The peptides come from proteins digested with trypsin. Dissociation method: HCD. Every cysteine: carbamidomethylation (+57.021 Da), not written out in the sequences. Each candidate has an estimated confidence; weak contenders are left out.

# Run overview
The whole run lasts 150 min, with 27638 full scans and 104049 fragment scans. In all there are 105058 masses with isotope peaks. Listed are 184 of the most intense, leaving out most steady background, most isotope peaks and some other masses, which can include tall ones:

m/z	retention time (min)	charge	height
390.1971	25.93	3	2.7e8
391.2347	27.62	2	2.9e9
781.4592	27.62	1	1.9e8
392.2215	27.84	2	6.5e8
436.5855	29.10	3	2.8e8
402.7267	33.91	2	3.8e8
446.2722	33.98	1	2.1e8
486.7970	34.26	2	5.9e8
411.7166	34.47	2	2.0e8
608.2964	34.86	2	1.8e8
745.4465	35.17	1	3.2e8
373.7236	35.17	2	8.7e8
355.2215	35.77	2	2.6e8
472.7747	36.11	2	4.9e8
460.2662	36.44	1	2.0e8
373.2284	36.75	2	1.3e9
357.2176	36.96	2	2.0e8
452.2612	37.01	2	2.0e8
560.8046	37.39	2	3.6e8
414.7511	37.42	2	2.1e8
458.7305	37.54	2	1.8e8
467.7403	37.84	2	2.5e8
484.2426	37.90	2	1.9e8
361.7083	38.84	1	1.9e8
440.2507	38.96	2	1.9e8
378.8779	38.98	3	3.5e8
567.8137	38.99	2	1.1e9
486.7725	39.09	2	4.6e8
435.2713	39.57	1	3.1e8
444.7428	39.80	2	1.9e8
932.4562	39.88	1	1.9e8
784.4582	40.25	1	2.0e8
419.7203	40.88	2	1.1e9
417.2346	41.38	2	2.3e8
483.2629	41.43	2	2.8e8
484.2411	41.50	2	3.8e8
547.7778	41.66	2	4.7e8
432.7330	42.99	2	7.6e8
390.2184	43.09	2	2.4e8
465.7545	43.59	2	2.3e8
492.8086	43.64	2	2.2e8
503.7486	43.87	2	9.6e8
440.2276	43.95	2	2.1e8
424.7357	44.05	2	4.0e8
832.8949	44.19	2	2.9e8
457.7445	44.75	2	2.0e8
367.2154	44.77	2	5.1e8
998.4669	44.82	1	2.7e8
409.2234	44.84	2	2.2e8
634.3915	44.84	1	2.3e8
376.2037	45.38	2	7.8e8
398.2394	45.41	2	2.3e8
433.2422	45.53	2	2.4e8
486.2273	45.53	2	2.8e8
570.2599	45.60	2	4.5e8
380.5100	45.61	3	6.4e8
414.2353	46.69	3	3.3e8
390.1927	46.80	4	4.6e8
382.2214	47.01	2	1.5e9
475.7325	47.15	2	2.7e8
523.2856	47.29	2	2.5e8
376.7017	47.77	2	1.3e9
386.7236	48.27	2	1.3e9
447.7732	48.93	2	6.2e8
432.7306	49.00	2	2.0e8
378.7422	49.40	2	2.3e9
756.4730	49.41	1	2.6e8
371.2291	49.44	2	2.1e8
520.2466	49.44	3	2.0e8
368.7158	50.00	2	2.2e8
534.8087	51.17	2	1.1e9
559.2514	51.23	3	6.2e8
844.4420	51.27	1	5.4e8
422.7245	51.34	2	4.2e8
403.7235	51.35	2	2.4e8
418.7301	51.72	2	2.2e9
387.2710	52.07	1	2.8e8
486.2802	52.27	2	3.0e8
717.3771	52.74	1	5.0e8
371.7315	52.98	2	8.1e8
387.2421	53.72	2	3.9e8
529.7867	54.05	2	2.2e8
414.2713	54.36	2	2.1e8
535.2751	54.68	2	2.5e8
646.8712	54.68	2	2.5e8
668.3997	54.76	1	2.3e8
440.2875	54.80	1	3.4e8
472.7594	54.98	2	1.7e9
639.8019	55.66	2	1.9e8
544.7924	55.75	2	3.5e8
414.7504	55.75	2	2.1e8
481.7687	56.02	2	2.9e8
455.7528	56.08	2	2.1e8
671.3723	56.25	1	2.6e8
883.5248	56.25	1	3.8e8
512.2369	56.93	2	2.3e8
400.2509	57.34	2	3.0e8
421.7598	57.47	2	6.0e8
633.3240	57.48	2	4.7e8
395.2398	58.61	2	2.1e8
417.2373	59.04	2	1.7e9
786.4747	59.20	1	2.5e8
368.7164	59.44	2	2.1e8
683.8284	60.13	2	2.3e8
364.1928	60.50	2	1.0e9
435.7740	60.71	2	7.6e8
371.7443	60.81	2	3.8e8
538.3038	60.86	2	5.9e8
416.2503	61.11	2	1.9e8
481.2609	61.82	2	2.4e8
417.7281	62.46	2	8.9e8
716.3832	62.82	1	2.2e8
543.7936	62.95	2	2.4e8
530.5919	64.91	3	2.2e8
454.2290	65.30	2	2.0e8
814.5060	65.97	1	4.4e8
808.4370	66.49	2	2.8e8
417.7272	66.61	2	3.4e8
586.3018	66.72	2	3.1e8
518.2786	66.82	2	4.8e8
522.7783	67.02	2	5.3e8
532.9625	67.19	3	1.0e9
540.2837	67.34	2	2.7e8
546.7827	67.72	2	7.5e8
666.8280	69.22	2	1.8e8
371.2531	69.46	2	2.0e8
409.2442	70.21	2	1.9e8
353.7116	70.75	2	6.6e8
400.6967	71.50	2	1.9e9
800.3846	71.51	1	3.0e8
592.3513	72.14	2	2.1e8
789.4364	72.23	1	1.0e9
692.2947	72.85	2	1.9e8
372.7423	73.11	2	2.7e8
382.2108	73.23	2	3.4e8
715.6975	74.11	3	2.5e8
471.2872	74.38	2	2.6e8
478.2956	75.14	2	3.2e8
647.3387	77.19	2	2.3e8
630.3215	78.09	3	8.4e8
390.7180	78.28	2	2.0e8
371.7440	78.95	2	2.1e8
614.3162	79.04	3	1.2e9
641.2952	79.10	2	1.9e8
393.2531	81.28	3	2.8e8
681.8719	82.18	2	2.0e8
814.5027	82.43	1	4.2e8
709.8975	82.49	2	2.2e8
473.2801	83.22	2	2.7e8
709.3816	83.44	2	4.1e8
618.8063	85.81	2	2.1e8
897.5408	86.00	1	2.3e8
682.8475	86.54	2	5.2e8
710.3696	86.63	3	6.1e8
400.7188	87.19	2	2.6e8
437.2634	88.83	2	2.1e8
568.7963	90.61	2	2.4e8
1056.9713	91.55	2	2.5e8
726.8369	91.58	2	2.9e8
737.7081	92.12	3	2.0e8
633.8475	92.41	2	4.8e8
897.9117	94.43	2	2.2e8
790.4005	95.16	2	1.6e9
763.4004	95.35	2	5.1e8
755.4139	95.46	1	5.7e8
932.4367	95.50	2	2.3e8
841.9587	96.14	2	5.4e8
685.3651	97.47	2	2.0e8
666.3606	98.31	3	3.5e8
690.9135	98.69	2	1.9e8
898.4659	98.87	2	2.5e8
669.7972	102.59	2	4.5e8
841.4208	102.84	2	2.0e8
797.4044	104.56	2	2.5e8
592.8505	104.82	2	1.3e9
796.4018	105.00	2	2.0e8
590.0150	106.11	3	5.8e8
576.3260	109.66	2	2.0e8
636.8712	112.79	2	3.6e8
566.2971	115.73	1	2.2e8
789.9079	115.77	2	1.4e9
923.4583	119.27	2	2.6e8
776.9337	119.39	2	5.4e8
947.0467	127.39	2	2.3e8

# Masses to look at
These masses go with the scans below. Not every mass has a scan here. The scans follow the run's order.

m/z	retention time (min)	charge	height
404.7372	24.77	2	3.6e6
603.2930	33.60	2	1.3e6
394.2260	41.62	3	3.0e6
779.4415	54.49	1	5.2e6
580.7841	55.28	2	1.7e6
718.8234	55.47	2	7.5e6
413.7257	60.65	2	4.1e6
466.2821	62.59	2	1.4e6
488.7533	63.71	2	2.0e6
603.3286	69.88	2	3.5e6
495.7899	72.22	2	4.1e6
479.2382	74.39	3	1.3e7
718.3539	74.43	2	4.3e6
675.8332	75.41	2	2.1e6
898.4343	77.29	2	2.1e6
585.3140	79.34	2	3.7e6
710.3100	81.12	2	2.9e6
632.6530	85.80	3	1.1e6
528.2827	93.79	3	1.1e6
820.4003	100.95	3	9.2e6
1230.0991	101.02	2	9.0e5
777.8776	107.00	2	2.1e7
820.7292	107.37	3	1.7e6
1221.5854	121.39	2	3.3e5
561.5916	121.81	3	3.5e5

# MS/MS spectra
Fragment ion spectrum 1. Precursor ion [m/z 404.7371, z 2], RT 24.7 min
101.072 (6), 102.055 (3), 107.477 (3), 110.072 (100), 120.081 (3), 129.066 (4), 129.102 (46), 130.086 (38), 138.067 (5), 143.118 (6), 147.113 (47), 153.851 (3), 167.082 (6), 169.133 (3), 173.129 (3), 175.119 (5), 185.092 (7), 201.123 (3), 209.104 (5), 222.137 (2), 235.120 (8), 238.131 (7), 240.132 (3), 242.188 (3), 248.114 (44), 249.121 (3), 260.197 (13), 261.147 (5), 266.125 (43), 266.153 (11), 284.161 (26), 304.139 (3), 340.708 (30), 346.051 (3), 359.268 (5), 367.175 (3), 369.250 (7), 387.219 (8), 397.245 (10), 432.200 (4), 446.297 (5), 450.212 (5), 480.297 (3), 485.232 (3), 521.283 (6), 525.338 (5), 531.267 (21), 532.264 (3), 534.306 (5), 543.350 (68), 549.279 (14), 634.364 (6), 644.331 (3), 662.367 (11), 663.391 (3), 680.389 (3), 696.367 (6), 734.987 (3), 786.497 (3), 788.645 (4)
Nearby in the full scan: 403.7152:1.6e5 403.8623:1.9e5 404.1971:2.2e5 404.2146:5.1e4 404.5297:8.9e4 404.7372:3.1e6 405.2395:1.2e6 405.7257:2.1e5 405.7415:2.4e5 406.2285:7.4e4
Marked peaks: y1 +K 147.113; y2 +L 260.197; y3 +V 359.268; y4 +S 446.297; y5 +P 543.350; y6^2 +H 340.708; b2 +GA 129.066; b3 +H 266.125; b5 +PS 450.212; b6 +V 549.279; b7 +L 662.367; y1-18 129.102; y1-17 130.086; y2-18 242.188; y5-18 525.338; y6-17 663.391; b3-18 248.114; b5-18 432.200; b6-18 531.267; a2 101.072; a3 238.131; a6 521.283; a7 634.364; internal-PS-18 167.082; internal-PS 185.092; internal-AH 209.104; internal-HP 235.120; internal-PSV-18 266.153; internal-PSV 284.161; internal-PSVL 397.245; imm(H) 110.072
Match: GAHPSVLK
Certainty: confident

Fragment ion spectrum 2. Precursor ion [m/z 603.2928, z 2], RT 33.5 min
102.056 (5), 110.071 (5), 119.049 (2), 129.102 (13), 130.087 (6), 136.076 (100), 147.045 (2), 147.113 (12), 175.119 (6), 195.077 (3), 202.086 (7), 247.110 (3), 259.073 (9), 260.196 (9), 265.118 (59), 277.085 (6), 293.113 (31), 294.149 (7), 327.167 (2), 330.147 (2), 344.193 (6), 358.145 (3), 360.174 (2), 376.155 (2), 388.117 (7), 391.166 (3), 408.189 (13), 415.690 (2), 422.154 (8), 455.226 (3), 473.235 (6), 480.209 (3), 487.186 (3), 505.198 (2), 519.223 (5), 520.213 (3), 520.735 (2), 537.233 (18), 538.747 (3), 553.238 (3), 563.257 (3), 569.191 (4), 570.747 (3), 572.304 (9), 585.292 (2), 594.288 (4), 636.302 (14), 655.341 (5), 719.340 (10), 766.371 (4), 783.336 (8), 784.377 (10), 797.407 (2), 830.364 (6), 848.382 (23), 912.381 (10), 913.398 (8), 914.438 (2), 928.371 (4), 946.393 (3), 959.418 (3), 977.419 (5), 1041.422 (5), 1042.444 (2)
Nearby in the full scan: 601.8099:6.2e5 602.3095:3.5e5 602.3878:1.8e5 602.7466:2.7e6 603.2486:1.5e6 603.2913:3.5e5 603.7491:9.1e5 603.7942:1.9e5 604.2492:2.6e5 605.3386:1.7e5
Marked peaks: y1 +K 147.113; y2 +I 260.196; y7 797.407; b9 946.393; y1-18 129.102; y1-17 130.087; b4-18 391.166; b6-18 563.257; b9-18 928.371; a1 102.056; precursor-18^2 594.288; imm(H) 110.071; imm(Y) 136.076
Match: EAAHTAYSDIK
Certainty: likely

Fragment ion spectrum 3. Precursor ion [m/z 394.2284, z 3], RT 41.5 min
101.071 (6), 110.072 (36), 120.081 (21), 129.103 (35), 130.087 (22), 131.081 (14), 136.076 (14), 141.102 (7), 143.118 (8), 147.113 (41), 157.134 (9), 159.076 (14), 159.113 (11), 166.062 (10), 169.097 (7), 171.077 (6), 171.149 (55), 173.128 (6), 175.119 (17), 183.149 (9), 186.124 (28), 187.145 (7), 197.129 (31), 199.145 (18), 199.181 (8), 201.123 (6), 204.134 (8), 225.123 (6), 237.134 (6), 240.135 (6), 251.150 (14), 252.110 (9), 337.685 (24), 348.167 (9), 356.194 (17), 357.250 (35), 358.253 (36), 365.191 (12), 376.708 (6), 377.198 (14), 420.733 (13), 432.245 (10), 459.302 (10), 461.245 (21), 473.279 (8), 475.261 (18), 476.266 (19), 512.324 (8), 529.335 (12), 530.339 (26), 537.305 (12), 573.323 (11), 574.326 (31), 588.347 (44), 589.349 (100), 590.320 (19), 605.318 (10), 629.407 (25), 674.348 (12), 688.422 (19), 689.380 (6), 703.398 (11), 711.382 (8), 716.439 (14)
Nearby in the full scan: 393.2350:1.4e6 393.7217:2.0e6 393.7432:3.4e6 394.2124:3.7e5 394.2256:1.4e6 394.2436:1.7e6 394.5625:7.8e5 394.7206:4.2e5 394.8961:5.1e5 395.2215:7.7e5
Marked peaks: y1 +K 147.113; y4 +PST 432.245; y6 +AS 590.320; y7 +I 703.398; y8^2 +H 420.733; y1-18 129.103; y1-17 130.087; a2 199.181; imm(H) 110.072
Match: ILNHIASPSTK
Certainty: confident

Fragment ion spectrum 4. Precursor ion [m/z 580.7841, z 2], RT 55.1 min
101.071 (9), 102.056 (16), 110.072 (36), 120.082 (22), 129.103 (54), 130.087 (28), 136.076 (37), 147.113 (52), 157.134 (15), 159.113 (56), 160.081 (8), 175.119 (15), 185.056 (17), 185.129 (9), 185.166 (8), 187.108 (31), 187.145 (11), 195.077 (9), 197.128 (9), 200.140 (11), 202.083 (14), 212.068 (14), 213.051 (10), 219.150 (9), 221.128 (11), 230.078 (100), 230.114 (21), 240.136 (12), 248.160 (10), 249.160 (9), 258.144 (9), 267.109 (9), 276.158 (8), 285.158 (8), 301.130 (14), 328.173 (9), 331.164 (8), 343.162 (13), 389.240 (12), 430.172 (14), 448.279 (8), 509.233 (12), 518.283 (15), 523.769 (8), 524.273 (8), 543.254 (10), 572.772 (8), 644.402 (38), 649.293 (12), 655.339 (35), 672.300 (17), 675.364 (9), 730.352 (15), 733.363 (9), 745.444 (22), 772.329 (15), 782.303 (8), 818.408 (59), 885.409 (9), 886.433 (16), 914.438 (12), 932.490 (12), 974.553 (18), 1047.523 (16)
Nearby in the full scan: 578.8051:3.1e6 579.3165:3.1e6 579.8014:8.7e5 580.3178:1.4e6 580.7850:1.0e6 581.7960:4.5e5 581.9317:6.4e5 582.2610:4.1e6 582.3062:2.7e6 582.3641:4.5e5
Marked peaks: y1 +K 147.113; y2 +E 276.158; y3 +L 389.240; y4 +E 518.283; y5 +H 655.339; y5^2 328.173; y6 +Y 818.408; b2 +DN 230.078; b3 +I 343.162; b6 +YHE 772.329; b7 +L 885.409; y1-18 129.103; y1-17 130.087; y2-18 258.144; b2-18 212.068; b2-17 213.051; a2 202.083; internal-HE 267.109; internal-YH 301.130; internal-YHE 430.172; internal-HELE 509.233; internal-IYHE 543.254; imm(E) 102.056; imm(H) 110.072; imm(Y) 136.076
Match: DNIYHELEK
Certainty: confident

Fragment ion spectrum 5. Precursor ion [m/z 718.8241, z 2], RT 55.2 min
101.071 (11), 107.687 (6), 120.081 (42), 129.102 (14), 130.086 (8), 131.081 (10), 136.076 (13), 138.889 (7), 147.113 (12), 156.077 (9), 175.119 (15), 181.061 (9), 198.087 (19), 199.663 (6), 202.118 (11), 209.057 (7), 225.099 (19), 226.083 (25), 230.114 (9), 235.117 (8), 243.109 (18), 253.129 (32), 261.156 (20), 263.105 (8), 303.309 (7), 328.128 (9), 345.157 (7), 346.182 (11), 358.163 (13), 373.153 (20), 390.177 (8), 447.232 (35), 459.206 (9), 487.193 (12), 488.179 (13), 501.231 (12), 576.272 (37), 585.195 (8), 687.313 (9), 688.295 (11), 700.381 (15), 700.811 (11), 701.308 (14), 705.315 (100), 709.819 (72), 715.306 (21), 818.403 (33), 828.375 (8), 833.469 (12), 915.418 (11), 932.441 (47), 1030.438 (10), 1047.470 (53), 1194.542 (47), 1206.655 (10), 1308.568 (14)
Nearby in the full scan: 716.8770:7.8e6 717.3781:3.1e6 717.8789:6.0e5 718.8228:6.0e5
Marked peaks: y1 +R 175.119; y3 +GN 346.182; y4 +T 447.232; y5 +E 576.272; y6 +E 705.315; y7 +I 818.403; y8 +N 932.441; y9 +D 1047.470; y10 +F 1194.542; y11 +N 1308.568; b2 +QN 243.109; b3 +F 390.177; y6-18 687.313; y6-17 688.295; y8-17 915.418; y9-17 1030.438; b2-18 225.099; b2-17 226.083; b3-17 373.153; b4-18 487.193; b4-17 488.179; b6-17 715.306; a1 101.071; precursor-18^2 709.819; imm(F) 120.081
Match: QNFDNIEETGNR
Certainty: confident

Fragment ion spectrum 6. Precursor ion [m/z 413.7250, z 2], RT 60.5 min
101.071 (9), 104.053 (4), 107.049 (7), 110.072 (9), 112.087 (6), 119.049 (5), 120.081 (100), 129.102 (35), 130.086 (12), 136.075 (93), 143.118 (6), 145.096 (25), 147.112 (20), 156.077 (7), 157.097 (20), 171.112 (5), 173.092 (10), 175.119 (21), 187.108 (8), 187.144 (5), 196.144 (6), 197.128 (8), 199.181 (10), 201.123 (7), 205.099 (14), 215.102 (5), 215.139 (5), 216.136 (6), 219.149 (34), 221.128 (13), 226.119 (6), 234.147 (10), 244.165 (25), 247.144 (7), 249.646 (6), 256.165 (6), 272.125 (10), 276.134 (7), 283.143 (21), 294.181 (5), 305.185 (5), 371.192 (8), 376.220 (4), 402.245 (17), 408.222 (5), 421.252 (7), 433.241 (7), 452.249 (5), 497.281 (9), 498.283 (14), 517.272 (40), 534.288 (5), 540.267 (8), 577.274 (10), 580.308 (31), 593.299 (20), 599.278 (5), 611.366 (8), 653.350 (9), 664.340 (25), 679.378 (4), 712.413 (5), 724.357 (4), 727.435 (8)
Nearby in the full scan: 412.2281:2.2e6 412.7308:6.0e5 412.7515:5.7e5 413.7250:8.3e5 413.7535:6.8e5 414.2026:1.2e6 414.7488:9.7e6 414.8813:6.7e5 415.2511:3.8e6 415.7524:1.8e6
Marked peaks: y1 +K 147.112; y2 +S 234.147; y3 +A 305.185; y4 +A 376.220; y5 +G 433.241; y6 +F 580.308; y7 +V 679.378; b2 +FV 247.144; y1-18 129.102; y1-17 130.086; y2-18 216.136; a2 219.149; internal-FGA 276.134; imm(F) 120.081
Match: FVFGAASK
Certainty: confident

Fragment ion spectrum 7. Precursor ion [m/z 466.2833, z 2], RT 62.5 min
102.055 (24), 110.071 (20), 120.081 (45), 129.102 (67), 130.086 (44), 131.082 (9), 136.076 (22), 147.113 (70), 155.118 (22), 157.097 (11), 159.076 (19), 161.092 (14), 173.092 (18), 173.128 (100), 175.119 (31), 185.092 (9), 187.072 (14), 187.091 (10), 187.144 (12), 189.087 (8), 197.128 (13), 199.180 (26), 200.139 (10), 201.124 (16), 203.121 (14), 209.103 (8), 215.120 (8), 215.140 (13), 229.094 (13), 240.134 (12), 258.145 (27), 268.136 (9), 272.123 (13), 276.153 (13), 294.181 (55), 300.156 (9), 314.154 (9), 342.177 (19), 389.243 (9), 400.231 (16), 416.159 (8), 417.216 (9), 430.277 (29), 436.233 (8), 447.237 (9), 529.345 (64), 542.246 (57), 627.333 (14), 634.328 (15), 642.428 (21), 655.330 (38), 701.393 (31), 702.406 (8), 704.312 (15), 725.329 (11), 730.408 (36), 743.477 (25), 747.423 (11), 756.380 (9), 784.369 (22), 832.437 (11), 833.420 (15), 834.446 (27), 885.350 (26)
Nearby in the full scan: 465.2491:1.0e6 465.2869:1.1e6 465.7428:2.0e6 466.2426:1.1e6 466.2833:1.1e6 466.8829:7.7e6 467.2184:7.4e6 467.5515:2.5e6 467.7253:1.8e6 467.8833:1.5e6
Marked peaks: y1 +R 175.119; y4 +ALA 430.277; y5 +V 529.345; y6 +I 642.428; y7 +T 743.477; b2 +TS 189.087; b3-18 272.123; a2 161.092
Match: TSTIVALAR
Certainty: probable

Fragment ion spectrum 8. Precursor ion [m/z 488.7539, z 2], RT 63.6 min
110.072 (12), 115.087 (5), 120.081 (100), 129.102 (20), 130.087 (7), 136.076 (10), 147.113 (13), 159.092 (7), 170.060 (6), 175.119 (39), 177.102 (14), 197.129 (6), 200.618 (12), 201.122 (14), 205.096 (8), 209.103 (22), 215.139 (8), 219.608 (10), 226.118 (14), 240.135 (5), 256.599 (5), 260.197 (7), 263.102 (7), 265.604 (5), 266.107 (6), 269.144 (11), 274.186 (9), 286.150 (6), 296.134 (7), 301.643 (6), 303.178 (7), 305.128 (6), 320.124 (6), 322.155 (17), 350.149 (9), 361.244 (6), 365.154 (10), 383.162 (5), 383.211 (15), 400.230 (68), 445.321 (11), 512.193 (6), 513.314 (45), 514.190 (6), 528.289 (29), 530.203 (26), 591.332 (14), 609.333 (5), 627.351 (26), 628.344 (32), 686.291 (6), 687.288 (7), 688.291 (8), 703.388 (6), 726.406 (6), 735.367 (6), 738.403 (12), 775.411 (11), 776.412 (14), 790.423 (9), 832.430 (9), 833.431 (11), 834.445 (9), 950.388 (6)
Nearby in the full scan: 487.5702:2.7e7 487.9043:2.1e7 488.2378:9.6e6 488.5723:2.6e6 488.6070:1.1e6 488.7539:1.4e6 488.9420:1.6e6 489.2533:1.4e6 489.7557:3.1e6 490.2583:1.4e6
Marked peaks: y1 +R 175.119; y3 +GA 303.178; y5 +PQ 528.289; y7 +YV 790.423; b2 +WY 350.149; y3-17 286.150; a2 322.155; imm(Y) 136.076; imm(W) 159.092
Match: WYVPQGAR
Certainty: possible

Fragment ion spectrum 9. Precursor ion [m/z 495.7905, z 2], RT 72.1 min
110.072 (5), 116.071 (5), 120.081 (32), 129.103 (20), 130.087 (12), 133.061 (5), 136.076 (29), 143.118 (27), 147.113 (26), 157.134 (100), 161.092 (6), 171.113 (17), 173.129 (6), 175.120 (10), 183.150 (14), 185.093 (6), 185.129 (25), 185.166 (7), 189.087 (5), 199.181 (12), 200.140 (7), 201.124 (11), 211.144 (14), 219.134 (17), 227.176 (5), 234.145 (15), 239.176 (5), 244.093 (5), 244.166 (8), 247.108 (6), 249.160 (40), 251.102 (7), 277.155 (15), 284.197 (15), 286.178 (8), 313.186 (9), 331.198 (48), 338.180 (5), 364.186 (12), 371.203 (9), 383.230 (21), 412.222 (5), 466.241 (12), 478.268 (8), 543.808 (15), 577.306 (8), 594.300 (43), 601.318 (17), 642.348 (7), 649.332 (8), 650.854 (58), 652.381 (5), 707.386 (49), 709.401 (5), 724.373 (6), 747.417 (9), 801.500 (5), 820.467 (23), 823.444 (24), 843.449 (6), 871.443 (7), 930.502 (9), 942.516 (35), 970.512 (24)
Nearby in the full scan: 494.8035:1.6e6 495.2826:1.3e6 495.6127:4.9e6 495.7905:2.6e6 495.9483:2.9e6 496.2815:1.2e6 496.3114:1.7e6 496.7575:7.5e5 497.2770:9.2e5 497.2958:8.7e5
Marked peaks: y1 +R 175.120; y2 +Y 338.180; y3 +Q 466.241; y4 +Q 594.300; y5 +L 707.386; y6 +L 820.467; b2 +GL 171.113; b3 +L 284.197; a2 143.118; imm(Y) 136.076
Match: GLLLQQYR
Certainty: confident

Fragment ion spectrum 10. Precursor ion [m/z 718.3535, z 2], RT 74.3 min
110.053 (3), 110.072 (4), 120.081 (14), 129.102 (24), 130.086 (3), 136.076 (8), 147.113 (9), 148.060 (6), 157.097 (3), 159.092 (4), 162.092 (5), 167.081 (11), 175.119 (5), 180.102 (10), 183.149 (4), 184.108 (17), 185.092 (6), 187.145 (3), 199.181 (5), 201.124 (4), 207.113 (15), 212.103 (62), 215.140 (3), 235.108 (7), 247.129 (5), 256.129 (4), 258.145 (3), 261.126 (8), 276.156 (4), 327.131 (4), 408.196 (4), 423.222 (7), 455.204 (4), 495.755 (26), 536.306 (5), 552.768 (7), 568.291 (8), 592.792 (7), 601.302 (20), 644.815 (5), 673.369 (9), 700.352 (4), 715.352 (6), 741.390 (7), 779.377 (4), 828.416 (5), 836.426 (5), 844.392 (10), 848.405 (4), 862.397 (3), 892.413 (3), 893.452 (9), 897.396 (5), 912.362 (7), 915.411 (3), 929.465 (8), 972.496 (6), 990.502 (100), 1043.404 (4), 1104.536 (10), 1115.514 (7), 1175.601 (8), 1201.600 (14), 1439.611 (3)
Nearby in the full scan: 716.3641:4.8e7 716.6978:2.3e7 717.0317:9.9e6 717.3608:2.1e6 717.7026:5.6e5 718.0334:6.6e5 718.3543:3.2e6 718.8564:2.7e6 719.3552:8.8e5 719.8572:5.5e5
Marked peaks: y1 +K 147.113; y2 +E 276.156; y3 +F 423.222; y4 +L 536.306; y5 +H 673.369; y6 +Y 836.426; y7 +G 893.452; y8 +P 990.502; y8^2 495.755; y9 +N 1104.536; y9^2 552.768; y10 +P 1201.600; y10^2 601.302; y11^2 +S 644.815; b2 +FS 235.108; y1-18 129.102; y1-17 130.086; y2-18 258.145; y8-18 972.496; y10-17^2 592.792; a2 207.113; internal-SP-28 157.097; internal-SP-18 167.081; internal-PN-28 184.108; internal-SP 185.092; internal-PN 212.103; internal-PGYH 455.204; internal-PGYHLF 715.352; imm(H) 110.072; imm(F) 120.081; imm(Y) 136.076
Match: FSPNPGYHLFEK
Certainty: confident
Probable second peptide in the scan: LM(ox)FVTSPGNPTGAK, charge 2, m/z 718.37; its peaks: b2 261.126; b3 408.196; y8 741.390; y9 828.416; y10 929.465; y12 1175.601

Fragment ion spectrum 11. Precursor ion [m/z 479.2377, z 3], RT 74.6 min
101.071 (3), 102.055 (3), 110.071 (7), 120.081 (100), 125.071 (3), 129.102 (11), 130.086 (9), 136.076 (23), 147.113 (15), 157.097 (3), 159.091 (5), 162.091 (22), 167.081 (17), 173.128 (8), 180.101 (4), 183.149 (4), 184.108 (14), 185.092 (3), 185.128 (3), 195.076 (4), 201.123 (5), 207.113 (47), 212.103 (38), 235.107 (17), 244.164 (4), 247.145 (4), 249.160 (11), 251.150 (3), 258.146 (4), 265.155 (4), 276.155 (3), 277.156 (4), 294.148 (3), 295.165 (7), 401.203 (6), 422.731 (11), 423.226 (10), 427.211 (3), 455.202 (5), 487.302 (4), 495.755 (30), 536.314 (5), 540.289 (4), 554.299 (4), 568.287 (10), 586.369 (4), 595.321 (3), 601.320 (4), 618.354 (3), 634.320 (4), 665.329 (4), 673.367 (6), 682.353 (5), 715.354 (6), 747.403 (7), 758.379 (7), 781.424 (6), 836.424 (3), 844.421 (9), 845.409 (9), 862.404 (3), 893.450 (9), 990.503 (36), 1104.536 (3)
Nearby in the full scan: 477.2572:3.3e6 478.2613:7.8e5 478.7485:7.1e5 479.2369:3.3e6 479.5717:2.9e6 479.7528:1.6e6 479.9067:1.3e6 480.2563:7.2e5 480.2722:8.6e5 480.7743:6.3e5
The same neutral mass as scan 10, in a different charge state and at about the same time. Recurring here: that scan's y2, y3, y5, y6, y7, y8, y8^2 and y9.
Marked peaks: y1 +K 147.113; y2 +E 276.155; y3 +F 423.226; y5 +HL 673.367; y6 +Y 836.424; y7 +G 893.450; y8 +P 990.503; y8^2 495.755; y9 +N 1104.536; y10^3 +P 401.203; b2 +FS 235.107; y1-18 129.102; y1-17 130.086; y2-18 258.146; a2 207.113; internal-SP-28 157.097; internal-SP-18 167.081; internal-PN-28 184.108; internal-SP 185.092; internal-PN 212.103; internal-HL 251.150; internal-PGYH 455.202; internal-PGYHL 568.287; internal-PGYHLF 715.354; imm(E) 102.055; imm(H) 110.071; imm(F) 120.081; imm(Y) 136.076
Match: FSPNPGYHLFEK
Certainty: confident

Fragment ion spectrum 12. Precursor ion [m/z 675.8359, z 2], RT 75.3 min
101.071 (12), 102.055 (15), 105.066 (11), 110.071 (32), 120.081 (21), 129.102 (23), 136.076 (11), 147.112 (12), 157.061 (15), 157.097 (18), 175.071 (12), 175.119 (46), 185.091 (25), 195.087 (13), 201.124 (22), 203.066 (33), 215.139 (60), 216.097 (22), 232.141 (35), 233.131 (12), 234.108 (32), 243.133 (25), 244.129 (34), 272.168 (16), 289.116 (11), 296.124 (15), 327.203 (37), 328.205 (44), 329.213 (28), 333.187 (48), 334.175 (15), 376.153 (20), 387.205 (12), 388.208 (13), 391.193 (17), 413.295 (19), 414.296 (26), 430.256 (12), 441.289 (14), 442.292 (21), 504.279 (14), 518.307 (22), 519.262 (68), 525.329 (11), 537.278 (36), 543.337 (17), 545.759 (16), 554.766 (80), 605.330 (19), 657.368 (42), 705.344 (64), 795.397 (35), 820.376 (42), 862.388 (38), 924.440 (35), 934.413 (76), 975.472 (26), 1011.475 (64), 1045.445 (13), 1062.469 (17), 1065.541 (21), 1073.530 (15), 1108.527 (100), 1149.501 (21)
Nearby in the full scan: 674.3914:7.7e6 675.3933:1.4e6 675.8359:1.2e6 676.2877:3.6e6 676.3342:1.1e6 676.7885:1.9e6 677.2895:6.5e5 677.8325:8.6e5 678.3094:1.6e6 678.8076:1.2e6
Marked peaks: y1 +R 175.119; y3 +SE 391.193; y4 +I 504.279; y5 +T 605.330; y6 +W(kyn) 795.397; y7 +E 924.440; y8 +S 1011.475; y9 +P 1108.527; y9^2 554.766; b2 +LE 243.133; y9-18^2 545.759; a2 215.139; imm(E) 102.055
Match: LEPSEW(kyn)TISER
Certainty: probable

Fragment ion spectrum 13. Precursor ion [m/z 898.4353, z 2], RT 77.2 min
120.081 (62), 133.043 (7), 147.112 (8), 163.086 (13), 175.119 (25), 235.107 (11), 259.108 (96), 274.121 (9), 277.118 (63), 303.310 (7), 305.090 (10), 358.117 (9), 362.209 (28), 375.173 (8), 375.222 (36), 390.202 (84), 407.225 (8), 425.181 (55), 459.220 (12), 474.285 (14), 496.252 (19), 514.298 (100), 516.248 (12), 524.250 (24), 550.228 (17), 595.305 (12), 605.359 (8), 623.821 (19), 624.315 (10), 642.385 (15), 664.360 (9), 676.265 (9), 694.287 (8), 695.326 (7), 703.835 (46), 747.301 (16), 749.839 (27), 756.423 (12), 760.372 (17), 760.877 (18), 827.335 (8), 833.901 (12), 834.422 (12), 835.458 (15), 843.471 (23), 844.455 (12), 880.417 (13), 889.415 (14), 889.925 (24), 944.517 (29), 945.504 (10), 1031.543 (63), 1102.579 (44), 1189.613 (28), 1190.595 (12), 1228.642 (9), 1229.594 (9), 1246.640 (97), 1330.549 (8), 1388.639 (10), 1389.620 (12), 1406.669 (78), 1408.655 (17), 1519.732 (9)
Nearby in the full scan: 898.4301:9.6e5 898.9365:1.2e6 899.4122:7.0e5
Marked peaks: y1 +R 175.119; y4 +PIE 514.298; y5 +K 642.385; y6 +N 756.423; y7 +S 843.471; y8 +T 944.517; y9 +S 1031.543; y10 +A 1102.579; y11 +S 1189.613; y11^2 595.305; y12 +G 1246.640; y12^2 623.821; y13 +C 1406.669; y13^2 703.835; y14 +L 1519.732; y14^2 760.372; y15^2 +F 833.901; b2 +(ac)-SF 277.118; b3 +L 390.202; b4 +C 550.228; b6 +GS 694.287; y12-18 1228.642; y12-17 1229.594; y13-18 1388.639; y13-17 1389.620; y13-17^2 695.326; b2-18 259.108; b6-18 676.265; b7-18 747.301; a3 362.209; precursor-18^2 889.415; precursor-17^2 889.925; internal-LC 274.121; internal-CGS 305.090; imm(F) 120.081; imm(C(cam)) 133.043; y14^2 isotope 760.877
Match: (ac)-SFLCGSASTSNKPIER
Certainty: confident

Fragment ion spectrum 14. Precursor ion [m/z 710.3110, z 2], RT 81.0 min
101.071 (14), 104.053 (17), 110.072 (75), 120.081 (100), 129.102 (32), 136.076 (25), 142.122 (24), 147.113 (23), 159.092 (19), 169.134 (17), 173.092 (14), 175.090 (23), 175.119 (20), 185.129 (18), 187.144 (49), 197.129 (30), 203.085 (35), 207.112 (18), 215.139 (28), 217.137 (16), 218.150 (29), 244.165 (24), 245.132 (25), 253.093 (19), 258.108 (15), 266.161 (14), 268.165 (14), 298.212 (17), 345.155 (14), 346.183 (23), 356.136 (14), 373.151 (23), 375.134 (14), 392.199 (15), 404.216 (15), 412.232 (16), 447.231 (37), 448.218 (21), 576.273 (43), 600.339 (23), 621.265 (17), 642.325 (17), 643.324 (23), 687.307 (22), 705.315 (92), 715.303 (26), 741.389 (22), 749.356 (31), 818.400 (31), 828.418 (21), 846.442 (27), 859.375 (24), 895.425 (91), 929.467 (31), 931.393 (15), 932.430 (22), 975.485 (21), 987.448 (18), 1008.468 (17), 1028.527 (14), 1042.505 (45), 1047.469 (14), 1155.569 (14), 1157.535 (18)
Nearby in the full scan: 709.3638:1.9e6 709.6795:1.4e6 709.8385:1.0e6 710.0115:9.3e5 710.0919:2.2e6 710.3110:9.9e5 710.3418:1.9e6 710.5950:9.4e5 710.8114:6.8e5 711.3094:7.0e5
Against scan 5, this peptide measures about 17.03 Da lighter. The peaks in common include scan 5's y1, y3, y4, y5, y6, y7 and y9. Moved by the same mass: that scan's b3 to 373.151.
Marked peaks: y1 +R 175.119; y3 +GN 346.183; y4 +T 447.231; y5 +E 576.273; y6 +E 705.315; y7 +I 818.400; y9 +DN 1047.469; b3 +(pyro)-QNF 373.151; b6 +DNI 715.303; y6-18 687.307; a3 345.155; imm(Q) 101.071; imm(F) 120.081
Match: (pyro)-QNFDNIEETGNR
Certainty: confident
Probable second peptide in the scan: ITAADALAHPYSAPYHDPTDEPVADAK, charge 4, m/z 709.84; its peaks: y1 147.113; b2 215.139; y2 218.150; y4 404.216; y6 600.339; y10 1042.505; y11 1157.535

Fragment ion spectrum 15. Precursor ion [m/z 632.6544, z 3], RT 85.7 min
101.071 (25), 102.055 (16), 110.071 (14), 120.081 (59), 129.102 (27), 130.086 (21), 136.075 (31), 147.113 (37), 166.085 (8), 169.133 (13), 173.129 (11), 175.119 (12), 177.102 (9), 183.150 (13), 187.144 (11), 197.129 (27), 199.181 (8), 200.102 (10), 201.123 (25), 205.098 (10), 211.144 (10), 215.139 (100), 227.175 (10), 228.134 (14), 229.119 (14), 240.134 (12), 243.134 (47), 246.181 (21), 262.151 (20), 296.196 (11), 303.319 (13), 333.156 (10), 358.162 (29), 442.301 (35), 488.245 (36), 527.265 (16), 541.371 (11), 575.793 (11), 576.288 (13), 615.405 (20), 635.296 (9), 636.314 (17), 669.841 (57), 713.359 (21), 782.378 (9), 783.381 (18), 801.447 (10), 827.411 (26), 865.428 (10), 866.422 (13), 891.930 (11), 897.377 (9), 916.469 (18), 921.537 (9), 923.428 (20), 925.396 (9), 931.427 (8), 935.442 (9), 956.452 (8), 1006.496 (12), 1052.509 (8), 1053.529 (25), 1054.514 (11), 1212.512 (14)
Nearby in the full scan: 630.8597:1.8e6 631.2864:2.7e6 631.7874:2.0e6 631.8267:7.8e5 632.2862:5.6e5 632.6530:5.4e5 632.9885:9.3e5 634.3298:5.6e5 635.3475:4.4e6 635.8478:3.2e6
Marked peaks: no ion series assigned
Match: unknown

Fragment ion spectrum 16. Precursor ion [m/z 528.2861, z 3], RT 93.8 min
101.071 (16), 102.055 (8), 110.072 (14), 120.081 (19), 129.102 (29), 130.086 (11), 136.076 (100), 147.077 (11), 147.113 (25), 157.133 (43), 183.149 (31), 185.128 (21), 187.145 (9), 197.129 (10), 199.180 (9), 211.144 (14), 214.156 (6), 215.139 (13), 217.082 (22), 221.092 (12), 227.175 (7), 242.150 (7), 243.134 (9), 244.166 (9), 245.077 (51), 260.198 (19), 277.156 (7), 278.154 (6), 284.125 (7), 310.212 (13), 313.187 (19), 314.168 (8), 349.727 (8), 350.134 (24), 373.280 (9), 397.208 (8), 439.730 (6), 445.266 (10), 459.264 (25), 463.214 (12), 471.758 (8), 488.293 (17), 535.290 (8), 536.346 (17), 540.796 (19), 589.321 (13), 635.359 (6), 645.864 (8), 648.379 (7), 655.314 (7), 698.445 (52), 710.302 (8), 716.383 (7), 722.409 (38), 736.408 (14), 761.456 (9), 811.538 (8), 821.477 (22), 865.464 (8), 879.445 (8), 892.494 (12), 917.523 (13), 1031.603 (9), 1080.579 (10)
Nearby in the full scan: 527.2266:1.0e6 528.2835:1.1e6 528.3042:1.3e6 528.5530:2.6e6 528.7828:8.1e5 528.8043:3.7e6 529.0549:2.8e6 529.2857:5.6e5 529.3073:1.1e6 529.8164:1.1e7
Marked peaks: no ion series assigned
Match: no peptide assigned

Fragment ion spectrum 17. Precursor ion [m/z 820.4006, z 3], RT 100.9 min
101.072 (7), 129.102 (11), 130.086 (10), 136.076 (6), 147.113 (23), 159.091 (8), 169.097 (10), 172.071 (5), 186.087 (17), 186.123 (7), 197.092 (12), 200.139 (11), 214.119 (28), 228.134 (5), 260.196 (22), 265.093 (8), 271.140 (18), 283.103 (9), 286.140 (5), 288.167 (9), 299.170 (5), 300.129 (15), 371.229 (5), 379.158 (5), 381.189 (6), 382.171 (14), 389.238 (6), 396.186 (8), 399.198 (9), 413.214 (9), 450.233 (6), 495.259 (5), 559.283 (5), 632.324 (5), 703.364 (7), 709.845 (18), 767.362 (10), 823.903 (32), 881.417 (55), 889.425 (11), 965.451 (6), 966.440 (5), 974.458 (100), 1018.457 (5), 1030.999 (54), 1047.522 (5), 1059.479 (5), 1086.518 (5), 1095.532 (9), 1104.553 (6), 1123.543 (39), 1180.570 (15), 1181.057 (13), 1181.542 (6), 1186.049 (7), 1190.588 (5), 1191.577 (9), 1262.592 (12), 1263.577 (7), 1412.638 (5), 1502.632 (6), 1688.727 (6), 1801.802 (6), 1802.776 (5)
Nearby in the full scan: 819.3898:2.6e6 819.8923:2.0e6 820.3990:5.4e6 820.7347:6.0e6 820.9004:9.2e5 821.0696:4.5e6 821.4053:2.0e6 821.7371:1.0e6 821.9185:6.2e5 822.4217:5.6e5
Marked peaks: y1 +K 147.113; y2 +I 260.196; y3 +E 389.238; y5 +NE 632.324; y6 +A 703.364; y8 +GE 889.425; y11 +PFE 1262.592; y12^2 +R 709.845; y13^2 +D 767.362; y14^2 +L 823.903; y15^2 +D 881.417; y16^2 +W 974.458; y17^2 +L 1030.999; y19^2 +GQ 1123.543; y20^2 +N 1180.570; b2 +VN 214.119; b3 +G 271.140; b4 +Q 399.198; y1-18 129.102; y1-17 130.086; y3-18 371.229; y16-18^2 965.451; y18-17^2 1086.518; b2-17 197.092; b4-18 381.189; b4-17 382.171; b5-17 495.259; a2 186.123; internal-NG 172.071; internal-GQ 186.087; internal-GQL 299.170; internal-NGQ 300.129; internal-NGQL 413.214; imm(Q) 101.072; imm(W) 159.091
Match: VNGQLWDLDRPFEGEANEEIK
Certainty: confident

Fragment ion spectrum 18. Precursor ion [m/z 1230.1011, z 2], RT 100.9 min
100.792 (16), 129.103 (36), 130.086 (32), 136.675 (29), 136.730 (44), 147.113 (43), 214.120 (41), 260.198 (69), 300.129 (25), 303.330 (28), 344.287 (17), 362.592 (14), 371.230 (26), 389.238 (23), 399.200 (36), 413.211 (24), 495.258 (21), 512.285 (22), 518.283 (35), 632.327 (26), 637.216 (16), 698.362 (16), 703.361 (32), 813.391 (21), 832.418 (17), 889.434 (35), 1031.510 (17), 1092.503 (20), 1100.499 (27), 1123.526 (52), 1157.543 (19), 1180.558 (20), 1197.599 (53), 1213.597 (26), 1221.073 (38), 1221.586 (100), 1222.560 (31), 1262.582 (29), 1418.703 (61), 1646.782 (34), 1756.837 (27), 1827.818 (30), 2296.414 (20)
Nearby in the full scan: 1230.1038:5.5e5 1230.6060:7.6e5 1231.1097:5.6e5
The same neutral mass as scan 17, at another charge and at about the same time. Shared peaks include scan 17's y2, y3, y5, y6, y8, y11, y19^2 and y20^2.
Marked peaks: y1 +K 147.113; y2 +I 260.198; y3 +E 389.238; y4 +E 518.283; y5 +N 632.327; y6 +A 703.361; y7 +E 832.418; y8 +G 889.434; y11 +PFE 1262.582; y12 +R 1418.703; y14 +LD 1646.782; y19^2 1123.526; y20^2 +N 1180.558; b2 +VN 214.120; b4 +GQ 399.200; b5 +L 512.285; b6 +W 698.362; b7 +D 813.391; b10 +LDR 1197.599; b15 1756.837; b19^2 1100.499; y1-18 129.103; y1-17 130.086; y3-18 371.230; b5-17 495.258; precursor-18^2 1221.073; precursor-17^2 1221.586; internal-NGQ 300.129
Match: VNGQLWDLDRPFEGEANEEIK
Certainty: confident

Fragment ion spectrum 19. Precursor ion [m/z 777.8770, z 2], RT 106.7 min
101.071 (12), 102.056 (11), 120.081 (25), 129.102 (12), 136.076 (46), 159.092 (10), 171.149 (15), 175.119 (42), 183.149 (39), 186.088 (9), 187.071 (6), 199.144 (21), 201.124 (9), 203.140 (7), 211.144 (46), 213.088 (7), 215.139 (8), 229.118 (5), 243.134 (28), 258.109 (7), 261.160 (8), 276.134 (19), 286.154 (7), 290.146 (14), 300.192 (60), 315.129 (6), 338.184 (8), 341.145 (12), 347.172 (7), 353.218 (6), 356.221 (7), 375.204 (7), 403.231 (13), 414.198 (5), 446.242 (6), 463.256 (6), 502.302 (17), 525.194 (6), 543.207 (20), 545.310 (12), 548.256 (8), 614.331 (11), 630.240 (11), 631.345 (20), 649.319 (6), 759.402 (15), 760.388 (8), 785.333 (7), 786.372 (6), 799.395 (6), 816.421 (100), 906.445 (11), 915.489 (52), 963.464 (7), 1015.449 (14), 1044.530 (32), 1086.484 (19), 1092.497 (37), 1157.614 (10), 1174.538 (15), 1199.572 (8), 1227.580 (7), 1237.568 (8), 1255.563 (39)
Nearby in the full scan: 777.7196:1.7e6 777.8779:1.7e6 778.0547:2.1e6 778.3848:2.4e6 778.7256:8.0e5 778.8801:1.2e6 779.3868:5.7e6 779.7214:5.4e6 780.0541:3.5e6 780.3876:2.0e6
Marked peaks: y2 +LA 203.140; y3 +P 300.192; y4 +Y 463.256; b5 649.319; b7 +WA 906.445; b8 +G 963.464; b9 +E 1092.497; b10 +Y 1255.563; b3-18 353.218; b10-18 1237.568; internal-AGE 258.109; imm(E) 102.056; imm(Y) 136.076; imm(W) 159.092
Match: KEIYDWAGEYPLA
Certainty: confident

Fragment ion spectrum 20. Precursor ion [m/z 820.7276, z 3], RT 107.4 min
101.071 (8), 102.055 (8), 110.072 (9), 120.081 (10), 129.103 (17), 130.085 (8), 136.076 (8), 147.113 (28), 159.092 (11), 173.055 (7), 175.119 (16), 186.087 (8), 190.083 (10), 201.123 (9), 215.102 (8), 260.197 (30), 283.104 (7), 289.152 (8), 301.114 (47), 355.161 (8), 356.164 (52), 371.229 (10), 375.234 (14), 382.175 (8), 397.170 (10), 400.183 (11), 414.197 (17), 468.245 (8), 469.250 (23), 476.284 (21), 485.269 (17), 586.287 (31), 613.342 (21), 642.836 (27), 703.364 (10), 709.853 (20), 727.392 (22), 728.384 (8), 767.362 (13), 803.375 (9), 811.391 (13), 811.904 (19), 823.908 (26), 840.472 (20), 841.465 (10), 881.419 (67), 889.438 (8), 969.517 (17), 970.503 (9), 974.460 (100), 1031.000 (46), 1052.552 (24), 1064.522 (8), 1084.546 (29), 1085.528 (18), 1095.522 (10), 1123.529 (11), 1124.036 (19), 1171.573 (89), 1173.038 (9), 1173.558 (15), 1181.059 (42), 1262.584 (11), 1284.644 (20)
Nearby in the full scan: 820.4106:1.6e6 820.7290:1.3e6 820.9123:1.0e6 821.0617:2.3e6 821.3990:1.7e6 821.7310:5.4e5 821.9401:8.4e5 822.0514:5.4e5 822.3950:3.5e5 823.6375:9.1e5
Relative to scan 18, the neutral mass is about 0.97 Da heavier. The peaks in common include that scan's y1, y2, y6, y8, y11 and y19^2. Shifted by that mass, divided by the ion's charge: that scan's b4 to 400.183, y20^2 to 1181.059.
Marked peaks: y1 +K 147.113; y2 +I 260.197; y6 703.364; y8 +GE 889.438; y11 +PFE 1262.584; y12^2 +R 709.853; y13^2 +D 767.362; y14^2 +L 823.908; y15^2 +D 881.419; y16^2 +W 974.460; y17^2 +L 1031.000; y19^2 +GQ 1123.529; y20^2 +N(deam) 1181.059; b2 +VN(deam) 215.102; b4 +GQ 400.183; y1-18 129.103; y1-17 130.085; y3-18 371.229; b4-18 382.175; internal-N(deam)GQ 301.114; internal-N(deam)GQL 414.197; imm(Q) 101.071; imm(E) 102.055; imm(F) 120.081; imm(W) 159.092; y19^2 isotope 1124.036
Match: VN(deam)GQLWDLDRPFEGEANEEIK
Certainty: probable

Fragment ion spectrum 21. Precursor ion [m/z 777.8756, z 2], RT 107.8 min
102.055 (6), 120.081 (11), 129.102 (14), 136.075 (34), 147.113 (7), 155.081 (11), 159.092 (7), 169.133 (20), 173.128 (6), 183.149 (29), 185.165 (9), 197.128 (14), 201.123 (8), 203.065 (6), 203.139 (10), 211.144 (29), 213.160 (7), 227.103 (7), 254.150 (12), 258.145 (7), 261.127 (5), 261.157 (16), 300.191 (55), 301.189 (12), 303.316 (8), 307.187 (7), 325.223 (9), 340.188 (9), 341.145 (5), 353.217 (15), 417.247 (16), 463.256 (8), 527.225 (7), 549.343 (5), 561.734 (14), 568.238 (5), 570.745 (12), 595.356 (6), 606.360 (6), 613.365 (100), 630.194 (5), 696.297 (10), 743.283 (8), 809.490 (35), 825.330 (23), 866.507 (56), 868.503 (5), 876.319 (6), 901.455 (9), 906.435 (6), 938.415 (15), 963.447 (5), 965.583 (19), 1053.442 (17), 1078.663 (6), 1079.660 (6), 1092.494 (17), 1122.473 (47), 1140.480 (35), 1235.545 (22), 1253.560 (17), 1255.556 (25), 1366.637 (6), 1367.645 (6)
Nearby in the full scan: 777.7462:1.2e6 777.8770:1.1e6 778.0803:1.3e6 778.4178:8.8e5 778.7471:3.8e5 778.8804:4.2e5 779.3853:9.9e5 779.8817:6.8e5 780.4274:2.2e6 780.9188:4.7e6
Same precursor as scan 19. Shared peaks include that scan's b7, b8, b9, b10, y2, y3 and y4.
Marked peaks: y2 +LA 203.139; y3 +P 300.191; y4 +Y 463.256; b2 +KE 258.145; b7 906.435; b8 +G 963.447; b9 +E 1092.494; b10 +Y 1255.556; b3-18 353.217; imm(E) 102.055; imm(Y) 136.075; imm(W) 159.092
Match: KEIYDWAGEYPLA
Certainty: confident

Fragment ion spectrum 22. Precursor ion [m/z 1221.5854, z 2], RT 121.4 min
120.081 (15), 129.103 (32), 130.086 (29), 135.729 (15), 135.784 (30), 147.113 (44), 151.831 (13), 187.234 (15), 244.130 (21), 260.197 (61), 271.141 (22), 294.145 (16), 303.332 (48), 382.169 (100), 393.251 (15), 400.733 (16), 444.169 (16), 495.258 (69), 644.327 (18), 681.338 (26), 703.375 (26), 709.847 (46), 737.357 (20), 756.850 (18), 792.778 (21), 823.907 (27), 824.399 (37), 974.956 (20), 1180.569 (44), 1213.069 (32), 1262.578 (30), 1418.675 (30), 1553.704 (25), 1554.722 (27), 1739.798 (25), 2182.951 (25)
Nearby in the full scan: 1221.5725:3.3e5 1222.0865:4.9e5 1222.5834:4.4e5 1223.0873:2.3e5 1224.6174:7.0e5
Against scan 17, this peptide measures about 17.02 Da lighter. Shared peaks include scan 17's b3, y1, y2, y6, y11, y12^2 and y14^2. Moved by the same mass: that scan's b4 to 382.169.
Marked peaks: y1 +K 147.113; y2 +I 260.197; y6 703.375; y11 1262.578; y12 +R 1418.675; y12^2 709.847; y14^2 +LD 823.907; b3 +VNG 271.141; b4 +Q(-nh3) 382.169; b5 +L 495.258; b6 +W 681.338; b10 1180.569; b15 1739.798; b19 2182.951; y1-18 129.103; y1-17 130.086; precursor-17^2 1213.069; internal-EANE 444.169; imm(F) 120.081
Match: VNGQ(-nh3)LWDLDRPFEGEANEEIK
Certainty: possible
Close rivals: VN(-nh3)GQLWDLDRPFEGEANEEIK (unlikely)
Localization is not certain.

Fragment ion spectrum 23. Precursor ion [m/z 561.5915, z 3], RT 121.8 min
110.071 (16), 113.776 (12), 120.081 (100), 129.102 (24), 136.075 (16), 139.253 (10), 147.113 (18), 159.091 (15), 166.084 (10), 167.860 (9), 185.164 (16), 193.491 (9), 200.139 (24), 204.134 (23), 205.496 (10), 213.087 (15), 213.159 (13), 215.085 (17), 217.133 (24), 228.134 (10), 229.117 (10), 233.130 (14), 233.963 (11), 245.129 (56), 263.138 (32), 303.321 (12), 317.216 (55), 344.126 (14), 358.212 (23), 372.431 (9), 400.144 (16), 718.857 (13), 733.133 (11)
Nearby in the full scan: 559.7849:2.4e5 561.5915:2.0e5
Marked peaks: no ion series assigned
Match: unidentified

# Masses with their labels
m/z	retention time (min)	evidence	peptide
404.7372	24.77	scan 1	GAHPSVLK
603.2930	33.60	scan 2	EAAHTAYSDIK (uncertain)
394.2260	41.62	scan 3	ILNHIASPSTK
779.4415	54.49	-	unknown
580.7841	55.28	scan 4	DNIYHELEK
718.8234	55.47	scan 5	QNFDNIEETGNR
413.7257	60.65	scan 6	FVFGAASK
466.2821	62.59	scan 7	TSTIVALAR
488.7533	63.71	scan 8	WYVPQGAR (uncertain)
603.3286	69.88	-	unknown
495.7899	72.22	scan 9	GLLLQQYR
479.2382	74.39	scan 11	FSPNPGYHLFEK
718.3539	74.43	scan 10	FSPNPGYHLFEK
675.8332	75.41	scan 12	LEPSEW(kyn)TISER
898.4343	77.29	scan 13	(ac)-SFLCGSASTSNKPIER
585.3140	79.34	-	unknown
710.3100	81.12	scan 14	(pyro)-QNFDNIEETGNR
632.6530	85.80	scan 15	unknown
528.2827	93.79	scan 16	unknown
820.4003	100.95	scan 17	VNGQLWDLDRPFEGEANEEIK
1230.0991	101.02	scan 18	VNGQLWDLDRPFEGEANEEIK
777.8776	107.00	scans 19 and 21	KEIYDWAGEYPLA
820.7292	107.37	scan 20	VN(deam)GQLWDLDRPFEGEANEEIK
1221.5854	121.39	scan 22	VNGQ(-nh3)LWDLDRPFEGEANEEIK (uncertain)
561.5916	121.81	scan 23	unknown